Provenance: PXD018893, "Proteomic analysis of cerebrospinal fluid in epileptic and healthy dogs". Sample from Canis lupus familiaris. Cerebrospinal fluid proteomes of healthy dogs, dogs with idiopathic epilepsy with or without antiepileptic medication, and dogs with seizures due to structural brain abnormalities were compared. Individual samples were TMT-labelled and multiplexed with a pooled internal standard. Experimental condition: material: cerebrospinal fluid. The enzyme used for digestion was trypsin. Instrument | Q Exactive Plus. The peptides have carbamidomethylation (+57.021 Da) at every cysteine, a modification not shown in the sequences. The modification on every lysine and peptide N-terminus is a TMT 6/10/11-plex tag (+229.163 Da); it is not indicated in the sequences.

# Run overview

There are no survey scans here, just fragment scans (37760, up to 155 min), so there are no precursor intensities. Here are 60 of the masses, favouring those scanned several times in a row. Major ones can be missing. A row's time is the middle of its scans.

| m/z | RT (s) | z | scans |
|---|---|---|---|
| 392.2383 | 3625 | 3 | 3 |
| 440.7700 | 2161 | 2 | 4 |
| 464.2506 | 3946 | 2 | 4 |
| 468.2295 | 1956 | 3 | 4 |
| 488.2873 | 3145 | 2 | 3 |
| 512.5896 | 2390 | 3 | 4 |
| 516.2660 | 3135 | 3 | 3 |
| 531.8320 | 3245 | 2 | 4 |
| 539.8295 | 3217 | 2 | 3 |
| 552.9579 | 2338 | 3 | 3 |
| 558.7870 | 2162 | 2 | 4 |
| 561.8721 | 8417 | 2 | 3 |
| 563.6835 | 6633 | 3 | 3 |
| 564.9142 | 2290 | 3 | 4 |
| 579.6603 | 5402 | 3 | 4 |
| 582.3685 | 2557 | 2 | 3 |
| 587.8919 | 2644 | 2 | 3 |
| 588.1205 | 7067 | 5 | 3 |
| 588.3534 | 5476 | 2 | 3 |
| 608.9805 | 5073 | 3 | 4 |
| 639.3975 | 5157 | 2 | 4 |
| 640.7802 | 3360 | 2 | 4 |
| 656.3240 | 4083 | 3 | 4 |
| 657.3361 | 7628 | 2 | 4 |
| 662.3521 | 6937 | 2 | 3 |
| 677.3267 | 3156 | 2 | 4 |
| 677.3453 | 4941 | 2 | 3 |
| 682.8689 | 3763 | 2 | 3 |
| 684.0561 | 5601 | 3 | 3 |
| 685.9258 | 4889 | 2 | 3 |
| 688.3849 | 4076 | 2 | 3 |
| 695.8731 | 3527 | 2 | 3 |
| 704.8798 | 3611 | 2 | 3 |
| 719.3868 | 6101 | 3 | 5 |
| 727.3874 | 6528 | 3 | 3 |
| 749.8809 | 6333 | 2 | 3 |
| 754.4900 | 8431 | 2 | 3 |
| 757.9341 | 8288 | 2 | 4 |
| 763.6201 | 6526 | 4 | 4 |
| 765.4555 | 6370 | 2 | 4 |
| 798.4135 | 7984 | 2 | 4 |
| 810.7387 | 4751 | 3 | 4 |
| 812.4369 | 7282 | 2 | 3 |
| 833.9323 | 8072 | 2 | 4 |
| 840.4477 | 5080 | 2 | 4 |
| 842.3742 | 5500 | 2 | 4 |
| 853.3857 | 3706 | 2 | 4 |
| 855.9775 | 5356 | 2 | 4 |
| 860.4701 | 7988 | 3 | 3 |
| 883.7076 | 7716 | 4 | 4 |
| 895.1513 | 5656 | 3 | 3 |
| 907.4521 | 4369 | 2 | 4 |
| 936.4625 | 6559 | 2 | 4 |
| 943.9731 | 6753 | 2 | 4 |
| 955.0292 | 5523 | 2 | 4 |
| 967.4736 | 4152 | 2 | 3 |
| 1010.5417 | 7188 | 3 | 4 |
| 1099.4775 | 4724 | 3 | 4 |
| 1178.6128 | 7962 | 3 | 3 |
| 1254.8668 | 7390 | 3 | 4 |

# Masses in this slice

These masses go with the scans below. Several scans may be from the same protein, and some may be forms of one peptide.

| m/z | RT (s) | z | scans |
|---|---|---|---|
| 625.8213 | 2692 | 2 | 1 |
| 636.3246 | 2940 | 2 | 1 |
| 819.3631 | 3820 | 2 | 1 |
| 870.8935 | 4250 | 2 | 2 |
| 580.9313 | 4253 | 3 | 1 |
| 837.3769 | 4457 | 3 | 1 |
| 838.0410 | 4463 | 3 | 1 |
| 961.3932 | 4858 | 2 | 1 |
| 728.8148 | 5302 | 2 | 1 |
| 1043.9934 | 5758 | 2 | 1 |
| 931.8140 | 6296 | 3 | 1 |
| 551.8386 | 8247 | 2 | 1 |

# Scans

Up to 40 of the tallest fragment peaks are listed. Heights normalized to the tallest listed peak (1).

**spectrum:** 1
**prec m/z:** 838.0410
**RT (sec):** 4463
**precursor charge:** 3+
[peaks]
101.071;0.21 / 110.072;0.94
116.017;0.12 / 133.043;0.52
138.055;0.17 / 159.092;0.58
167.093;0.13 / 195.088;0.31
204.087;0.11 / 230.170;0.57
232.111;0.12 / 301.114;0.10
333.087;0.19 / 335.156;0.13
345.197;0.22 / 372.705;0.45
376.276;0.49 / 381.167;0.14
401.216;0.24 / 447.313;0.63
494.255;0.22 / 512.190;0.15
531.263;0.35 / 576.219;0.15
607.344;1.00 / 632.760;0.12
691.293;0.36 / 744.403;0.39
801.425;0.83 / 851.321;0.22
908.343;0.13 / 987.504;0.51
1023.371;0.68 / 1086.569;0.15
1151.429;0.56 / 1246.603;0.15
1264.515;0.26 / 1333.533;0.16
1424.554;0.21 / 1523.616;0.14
Fragment matches:
- y1 +K, 376.276
- y2 +A, 447.313
- y3 +C, 607.344
- y4 +H, 744.403
- y4²⁺, 372.705
- y5 +G, 801.425
- y5²⁺, 401.216
- y6 +W, 987.504
- y6²⁺, 494.255
- y7 +V, 1086.569
- y8 +C, 1246.603
- b1 +D, 345.197
- b3 +GE, 531.263
- b4 +C, 691.293
- b5 +C, 851.321
- b6 +G, 908.343
- b7 +D, 1023.371
- b8 +Q, 1151.429
- b9 +L, 1264.515
- b10 +C, 1424.554
- b11 +V, 1523.616
- int GH-CO, 167.093
- int GH, 195.088
- int GDQ, 301.114
- int CGD, 333.087
- int WGH, 381.167
- imm. Q, 101.071
- imm. H, 110.072
- imm. C(cam), 133.043
- imm. W, 159.092
- cleaved tag, 230.170
Peptide: DGECCGDQLCVWGHCAK with an M+2 precursor
Certainty: 0.99

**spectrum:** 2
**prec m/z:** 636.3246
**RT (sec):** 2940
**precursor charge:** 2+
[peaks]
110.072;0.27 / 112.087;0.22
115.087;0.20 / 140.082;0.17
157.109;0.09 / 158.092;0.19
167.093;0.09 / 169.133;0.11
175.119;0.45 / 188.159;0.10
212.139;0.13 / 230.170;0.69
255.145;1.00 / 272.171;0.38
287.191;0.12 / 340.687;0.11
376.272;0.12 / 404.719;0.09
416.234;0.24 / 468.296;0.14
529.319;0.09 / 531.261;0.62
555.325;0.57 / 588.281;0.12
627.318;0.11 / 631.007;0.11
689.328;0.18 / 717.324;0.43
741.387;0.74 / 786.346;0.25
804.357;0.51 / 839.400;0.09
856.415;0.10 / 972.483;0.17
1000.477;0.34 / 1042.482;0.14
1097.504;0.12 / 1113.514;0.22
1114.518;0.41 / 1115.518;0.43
Fragment matches:
- y1 +R, 175.119
- y2 +P, 272.171
- y4 +PV, 468.296
- y5 +S, 555.325
- y7 +GE, 741.387
- y8 +D, 856.415
- b1 +G, 287.191
- b2 +E, 416.234
- b3 +D, 531.261
- b4 +G, 588.281
- b5 +E, 717.324
- b6 +S, 804.357
- b8 +PV, 1000.477
- y1-H2O, 157.109
- y1-NH3, 158.092
- y2-NH3, 255.145
- b6-H2O, 786.346
- a5, 689.328
- a8, 972.483
- precursor-H2O²⁺, 627.318
- imm. R-NH3, 112.087
- cleaved tag, 230.170
Peptide: GEDGESPVPR
Certainty: 0.99

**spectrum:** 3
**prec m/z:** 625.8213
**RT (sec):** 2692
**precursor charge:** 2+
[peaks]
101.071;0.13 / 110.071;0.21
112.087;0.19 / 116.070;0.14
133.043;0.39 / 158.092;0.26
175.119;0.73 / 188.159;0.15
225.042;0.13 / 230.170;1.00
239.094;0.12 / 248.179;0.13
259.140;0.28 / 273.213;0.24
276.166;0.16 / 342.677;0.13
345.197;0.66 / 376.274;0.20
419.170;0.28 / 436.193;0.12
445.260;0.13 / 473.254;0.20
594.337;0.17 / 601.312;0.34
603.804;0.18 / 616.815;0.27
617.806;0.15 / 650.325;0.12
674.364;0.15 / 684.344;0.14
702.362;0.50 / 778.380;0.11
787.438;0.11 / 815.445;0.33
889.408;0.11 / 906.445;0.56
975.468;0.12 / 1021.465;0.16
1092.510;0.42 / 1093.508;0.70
Fragment matches:
- y1 +R, 175.119
- y2 +T, 276.166
- y3 +C, 436.193
- y5 +TL, 650.325
- y6 +Q, 778.380
- y7 +Q, 906.445
- b1 +D, 345.197
- b2 +Q, 473.254
- b3 +Q, 601.312
- b4 +T, 702.362
- b5 +L, 815.445
- b6 +C, 975.468
- y1-NH3, 158.092
- y2-NH3, 259.140
- y3-NH3, 419.170
- y7-NH3, 889.408
- b4-H2O, 684.344
- a2, 445.260
- a4, 674.364
- precursor-H2O²⁺, 616.815
- imm. Q, 101.071
- imm. R-NH3, 112.087
- imm. C(cam), 133.043
- cleaved tag, 230.170
Peptide: DQQTLCTR
Certainty: 0.99

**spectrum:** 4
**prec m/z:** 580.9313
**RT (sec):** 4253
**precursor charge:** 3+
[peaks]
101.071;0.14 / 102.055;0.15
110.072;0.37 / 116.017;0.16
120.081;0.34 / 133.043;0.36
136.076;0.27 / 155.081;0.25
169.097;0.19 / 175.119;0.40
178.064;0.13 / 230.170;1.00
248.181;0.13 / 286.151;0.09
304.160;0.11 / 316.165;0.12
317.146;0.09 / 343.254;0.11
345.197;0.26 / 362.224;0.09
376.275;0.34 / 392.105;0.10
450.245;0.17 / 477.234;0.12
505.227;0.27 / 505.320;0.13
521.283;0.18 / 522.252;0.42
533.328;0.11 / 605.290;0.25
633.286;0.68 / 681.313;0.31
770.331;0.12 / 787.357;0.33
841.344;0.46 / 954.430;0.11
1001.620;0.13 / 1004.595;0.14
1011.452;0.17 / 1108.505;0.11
Fragment matches:
- y1 +R, 175.119
- y3 +FQ, 450.245
- y4 +A, 521.283
- y5 +C, 681.313
- y6 +C, 841.344
- y7 +L, 954.430
- y8 +G, 1011.452
- y9 +P, 1108.505
- b1 +D, 345.197
- b2 +C, 505.227
- b3 +Q, 633.286
- b5 +PG, 787.357
- y2-NH3, 286.151
- b5-NH3, 770.331
- a2, 477.234
- a3, 605.290
- int PG, 155.081
- int CCA, 392.105
- imm. Q, 101.071
- imm. F, 120.081
- imm. C(cam), 133.043
- cleaved tag, 230.170
Peptide: DCQPGLCCAFQR
Certainty: 0.99

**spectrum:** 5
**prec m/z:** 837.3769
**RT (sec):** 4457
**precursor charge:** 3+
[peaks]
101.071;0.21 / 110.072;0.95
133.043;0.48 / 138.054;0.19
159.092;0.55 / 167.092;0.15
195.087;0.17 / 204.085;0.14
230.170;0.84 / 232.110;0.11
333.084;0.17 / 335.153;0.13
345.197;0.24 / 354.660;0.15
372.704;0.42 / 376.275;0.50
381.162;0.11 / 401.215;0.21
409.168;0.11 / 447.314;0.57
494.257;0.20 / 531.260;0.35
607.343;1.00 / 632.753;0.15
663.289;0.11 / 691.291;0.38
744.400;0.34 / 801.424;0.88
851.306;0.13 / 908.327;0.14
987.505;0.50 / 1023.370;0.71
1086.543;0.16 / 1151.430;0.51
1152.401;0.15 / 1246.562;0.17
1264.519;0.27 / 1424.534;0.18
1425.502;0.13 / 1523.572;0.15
Fragment matches:
- y1 +K, 376.275
- y2 +A, 447.314
- y3 +C, 607.343
- y4 +H, 744.400
- y4²⁺, 372.704
- y5 +G, 801.424
- y5²⁺, 401.215
- y6 +W, 987.505
- y6²⁺, 494.257
- b1 +D, 345.197
- b3 +GE, 531.260
- b4 +C, 691.291
- b7 +CGD, 1023.370
- b8 +Q, 1151.430
- b9 +L, 1264.519
- b10 +C, 1424.534
- int GH-CO, 167.092
- int GH, 195.087
- int CGD, 333.084
- imm. Q, 101.071
- imm. H, 110.072
- imm. C(cam), 133.043
- imm. W, 159.092
- cleaved tag, 230.170
Peptide: DGECCGDQLCVWGHCAK
Certainty: 0.99

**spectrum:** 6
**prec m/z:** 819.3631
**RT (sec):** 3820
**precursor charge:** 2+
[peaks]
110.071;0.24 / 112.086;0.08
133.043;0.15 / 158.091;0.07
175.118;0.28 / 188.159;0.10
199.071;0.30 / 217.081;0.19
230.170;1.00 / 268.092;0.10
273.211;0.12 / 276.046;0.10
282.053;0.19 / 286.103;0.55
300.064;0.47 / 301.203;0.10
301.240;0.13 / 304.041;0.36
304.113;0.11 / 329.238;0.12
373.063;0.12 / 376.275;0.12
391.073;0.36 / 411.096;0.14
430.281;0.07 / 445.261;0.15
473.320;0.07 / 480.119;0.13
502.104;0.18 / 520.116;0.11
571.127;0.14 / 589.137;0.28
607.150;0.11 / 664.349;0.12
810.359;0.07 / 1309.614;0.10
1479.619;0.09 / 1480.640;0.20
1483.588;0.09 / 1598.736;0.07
Fragment matches:
- y1 +R, 175.118
- b1 +A, 301.203
- b4 +SFE, 664.349
- y1-NH3, 158.091
- a1, 273.211
- precursor-H2O²⁺, 810.359
- imm. R-NH3, 112.086
- imm. C(cam), 133.043
- cleaved tag, 230.170
Peptide: ASFEYTCQSCR
Certainty: 0.55

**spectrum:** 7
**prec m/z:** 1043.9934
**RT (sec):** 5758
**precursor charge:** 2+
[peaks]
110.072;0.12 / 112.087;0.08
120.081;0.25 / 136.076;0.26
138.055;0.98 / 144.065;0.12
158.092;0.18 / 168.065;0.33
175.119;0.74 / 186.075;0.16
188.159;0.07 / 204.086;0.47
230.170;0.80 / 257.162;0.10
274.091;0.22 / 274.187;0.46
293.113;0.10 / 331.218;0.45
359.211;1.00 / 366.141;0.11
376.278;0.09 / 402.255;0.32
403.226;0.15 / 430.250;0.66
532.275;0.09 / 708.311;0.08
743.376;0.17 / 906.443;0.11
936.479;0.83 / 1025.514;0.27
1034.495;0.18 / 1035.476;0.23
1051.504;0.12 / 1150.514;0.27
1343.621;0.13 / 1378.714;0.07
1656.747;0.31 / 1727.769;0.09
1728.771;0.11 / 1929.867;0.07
Fragment matches:
- y1 +R, 175.119
- y2 +V, 274.187
- y3 +E, 403.226
- y4 +E, 532.275
- y8, 936.479
- y9 +D, 1051.504
- y11 +YE, 1343.621
- y14 +PSE, 1656.747
- y15 +A, 1727.769
- b1 +E, 359.211
- b2 +A, 430.250
- b5 +PSE, 743.376
- b6 +Y, 906.443
- b7 +E, 1035.476
- b8 +D, 1150.514
- y1-NH3, 158.092
- y2-NH3, 257.162
- a1, 331.218
- a2, 402.255
- precursor-H2O²⁺, 1034.495
- int EY, 293.113
- imm. R-NH3, 112.087
- imm. F, 120.081
- imm. Y, 136.076
- cleaved tag, 230.170
- y15 iso1, 1728.771
Peptide: EAPSEYEDGSFIEEVR with an M+1 precursor
Certainty: 0.99

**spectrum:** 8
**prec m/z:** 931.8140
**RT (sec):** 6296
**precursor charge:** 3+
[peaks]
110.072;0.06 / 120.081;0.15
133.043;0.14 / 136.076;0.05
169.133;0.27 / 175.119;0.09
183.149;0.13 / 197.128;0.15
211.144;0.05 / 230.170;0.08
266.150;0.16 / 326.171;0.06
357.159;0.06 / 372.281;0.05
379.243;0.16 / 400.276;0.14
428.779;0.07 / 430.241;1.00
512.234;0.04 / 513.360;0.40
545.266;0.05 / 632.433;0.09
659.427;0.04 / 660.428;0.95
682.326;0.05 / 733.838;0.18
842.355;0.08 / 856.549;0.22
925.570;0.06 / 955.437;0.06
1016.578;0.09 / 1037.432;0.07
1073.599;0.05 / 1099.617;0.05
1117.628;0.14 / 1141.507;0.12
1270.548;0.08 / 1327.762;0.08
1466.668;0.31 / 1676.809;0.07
Fragment matches:
- y1 +R, 175.119
- y4 +PAS, 430.241
- y5 +D, 545.266
- y6 +H, 682.326
- y7 +C, 842.355
- y8 +L, 955.437
- y10 +GE, 1141.507
- y11 +E, 1270.548
- y13 +PV, 1466.668
- y13²⁺, 733.838
- y15 +PL, 1676.809
- b2 +GL, 400.276
- b3 +L, 513.360
- b4 +F, 660.428
- b6 +PV, 856.549
- b7 +C, 1016.578
- b8 +T, 1117.628
- b10 +PL, 1327.762
- b8-H2O, 1099.617
- a2, 372.281
- a4, 632.433
- int PV-CO, 169.133
- int PL-CO, 183.149
- int PV, 197.128
- int PL, 211.144
- int PVE, 326.171
- int PVC, 357.159
- int PVEGE, 512.234
- imm. H, 110.072
- imm. F, 120.081
- imm. C(cam), 133.043
- cleaved tag, 230.170
Peptide: GLLFPVCTPLPVEGELCHDPASR
Certainty: 0.99

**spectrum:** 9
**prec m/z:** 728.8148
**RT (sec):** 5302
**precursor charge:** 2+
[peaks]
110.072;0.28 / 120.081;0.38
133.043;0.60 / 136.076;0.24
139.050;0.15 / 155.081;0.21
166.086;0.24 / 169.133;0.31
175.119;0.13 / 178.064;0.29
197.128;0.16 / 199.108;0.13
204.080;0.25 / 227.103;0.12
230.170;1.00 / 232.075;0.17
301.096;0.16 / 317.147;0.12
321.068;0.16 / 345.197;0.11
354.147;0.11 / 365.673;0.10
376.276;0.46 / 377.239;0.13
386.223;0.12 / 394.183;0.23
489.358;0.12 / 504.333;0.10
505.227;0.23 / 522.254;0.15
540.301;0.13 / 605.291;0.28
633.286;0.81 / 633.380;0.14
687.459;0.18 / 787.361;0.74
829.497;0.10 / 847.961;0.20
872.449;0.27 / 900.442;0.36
Compared with scan 4, this peptide measures about 284.16 Da lighter. Recurring here: scan 4's b1, b2, b3 and b5. Shifted by that mass: that scan's y3 to 166.086 (y1 here).
Fragment matches:
- y1 +F, 166.086
- b1 +D, 345.197
- b2 +C, 505.227
- b3 +Q, 633.286
- b5 +PG, 787.361
- b6 +L, 900.442
- a3, 605.291
- a6, 872.449
- imm. F, 120.081
- imm. C(cam), 133.043
- cleaved tag, 230.170
Peptide: DCQPGLCCAF
Certainty: 0.99

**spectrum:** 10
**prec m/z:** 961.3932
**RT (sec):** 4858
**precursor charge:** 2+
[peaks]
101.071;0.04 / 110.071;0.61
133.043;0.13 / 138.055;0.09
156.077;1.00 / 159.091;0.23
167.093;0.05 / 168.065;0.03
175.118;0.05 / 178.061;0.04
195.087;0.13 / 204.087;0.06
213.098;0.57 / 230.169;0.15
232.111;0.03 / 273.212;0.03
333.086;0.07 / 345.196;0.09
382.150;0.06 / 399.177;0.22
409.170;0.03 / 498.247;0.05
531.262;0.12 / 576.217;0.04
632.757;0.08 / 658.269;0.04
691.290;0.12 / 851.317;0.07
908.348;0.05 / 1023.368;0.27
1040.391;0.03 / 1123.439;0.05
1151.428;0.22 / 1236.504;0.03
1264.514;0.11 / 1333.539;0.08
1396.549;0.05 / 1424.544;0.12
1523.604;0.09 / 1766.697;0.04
Relative to scan 5, this peptide measures about 588.34 Da lighter. Recurring here: that scan's b1, b3, b4, b7, b8, b9 and b10. Moved by the same mass: scan 5's y6 to 399.177 (y3 here).
Fragment matches:
- y1 +H, 156.077
- y2 +G, 213.098
- y3 +W, 399.177
- y4 +V, 498.247
- y5 +C, 658.269
- b1 +D, 345.196
- b3 +GE, 531.262
- b4 +C, 691.290
- b5 +C, 851.317
- b6 +G, 908.348
- b7 +D, 1023.368
- b8 +Q, 1151.428
- b9 +L, 1264.514
- b10 +C, 1424.544
- b11 +V, 1523.604
- b13 +WG, 1766.697
- y2-H2O, 195.087
- a8, 1123.439
- a10, 1396.549
- int CGD, 333.086
- imm. Q, 101.071
- imm. H, 110.071
- imm. C(cam), 133.043
- imm. W, 159.091
- cleaved tag, 230.169
Peptide: DGECCGDQLCVWGH
Certainty: 0.99

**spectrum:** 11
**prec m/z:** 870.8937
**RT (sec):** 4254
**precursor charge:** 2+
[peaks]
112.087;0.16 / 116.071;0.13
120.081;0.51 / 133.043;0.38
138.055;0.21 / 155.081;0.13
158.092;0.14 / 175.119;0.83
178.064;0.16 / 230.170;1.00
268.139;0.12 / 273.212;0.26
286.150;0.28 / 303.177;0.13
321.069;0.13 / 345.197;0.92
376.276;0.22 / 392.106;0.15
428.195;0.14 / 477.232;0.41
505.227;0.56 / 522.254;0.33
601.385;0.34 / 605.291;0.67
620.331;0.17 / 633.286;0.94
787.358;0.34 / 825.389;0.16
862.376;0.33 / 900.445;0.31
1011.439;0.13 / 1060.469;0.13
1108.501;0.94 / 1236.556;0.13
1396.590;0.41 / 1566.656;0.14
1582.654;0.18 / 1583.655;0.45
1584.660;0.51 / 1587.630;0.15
The same neutral mass as scan 4, at another charge and at about the same time. The peaks in common include that scan's b1, b2, b3, b5, y1, y8 and y9.
Fragment matches:
- y1 +R, 175.119
- y2 +Q, 303.177
- y8, 1011.439
- y9 +P, 1108.501
- y10 +Q, 1236.556
- y11 +C, 1396.590
- b1 +D, 345.197
- b2 +C, 505.227
- b3 +Q, 633.286
- b5 +PG, 787.358
- b6 +L, 900.445
- b7 +C, 1060.469
- b11, 1566.656
- y1-NH3, 158.092
- y2-NH3, 286.150
- a2, 477.232
- a3, 605.291
- precursor-NH3²⁺, 862.376
- int PG, 155.081
- int CC, 321.069
- int CCA, 392.106
- int PGLC, 428.195
- imm. R-NH3, 112.087
- imm. F, 120.081
- imm. C(cam), 133.043
- cleaved tag, 230.170
Peptide: DCQPGLCCAFQR
Certainty: 0.99

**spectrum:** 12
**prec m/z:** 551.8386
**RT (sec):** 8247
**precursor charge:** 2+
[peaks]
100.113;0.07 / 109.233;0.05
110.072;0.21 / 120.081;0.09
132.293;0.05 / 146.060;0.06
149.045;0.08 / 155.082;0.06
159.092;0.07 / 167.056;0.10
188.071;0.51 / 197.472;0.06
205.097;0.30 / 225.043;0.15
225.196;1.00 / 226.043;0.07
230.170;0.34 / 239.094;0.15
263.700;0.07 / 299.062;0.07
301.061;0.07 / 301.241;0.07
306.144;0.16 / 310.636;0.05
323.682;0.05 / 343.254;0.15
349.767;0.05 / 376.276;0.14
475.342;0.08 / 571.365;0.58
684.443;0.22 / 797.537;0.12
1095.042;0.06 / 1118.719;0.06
Fragment matches:
- y1 +W, 205.097
- y2 +T, 306.144
- b1 +L, 343.254
- b3 +LD, 571.365
- b4 +L, 684.443
- b5 +I, 797.537
- imm. W, 159.092
- cleaved tag, 230.170
Peptide: LLDLITW
Certainty: 0.98

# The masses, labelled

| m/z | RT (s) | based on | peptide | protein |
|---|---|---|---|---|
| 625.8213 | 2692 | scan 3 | DQQTLCTR | DKK3 |
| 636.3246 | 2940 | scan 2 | GEDGESPVPR | DKK3 |
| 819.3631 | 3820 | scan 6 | ASFEYTCQSCR (uncertain) | DKK3, if the peptide is right |
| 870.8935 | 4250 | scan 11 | DCQPGLCCAFQR | DKK3 |
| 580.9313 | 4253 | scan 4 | DCQPGLCCAFQR | DKK3 |
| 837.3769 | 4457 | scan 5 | DGECCGDQLCVWGHCAK | DKK3 |
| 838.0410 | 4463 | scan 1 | DGECCGDQLCVWGHCAK with an M+2 precursor | DKK3 |
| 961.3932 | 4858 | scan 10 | DGECCGDQLCVWGH | DKK3 |
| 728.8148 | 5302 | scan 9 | DCQPGLCCAF | DKK3 |
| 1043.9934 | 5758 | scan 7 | EAPSEYEDGSFIEEVR with an M+1 precursor | DKK3 |
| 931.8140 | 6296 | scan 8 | GLLFPVCTPLPVEGELCHDPASR | DKK3 |
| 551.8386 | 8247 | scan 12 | LLDLITW | DKK3 |

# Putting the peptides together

- Scans 1, 2, 3, 4, 5, 7, 8, 9, 10, 11 and 12: 9 peptides of Dickkopf-related protein 3 (DKK3, A0A8P0NAE2). These scans cover residues 234-258, 274-315 and 354-379 of its 410 residues. Scan 6 may belong here too.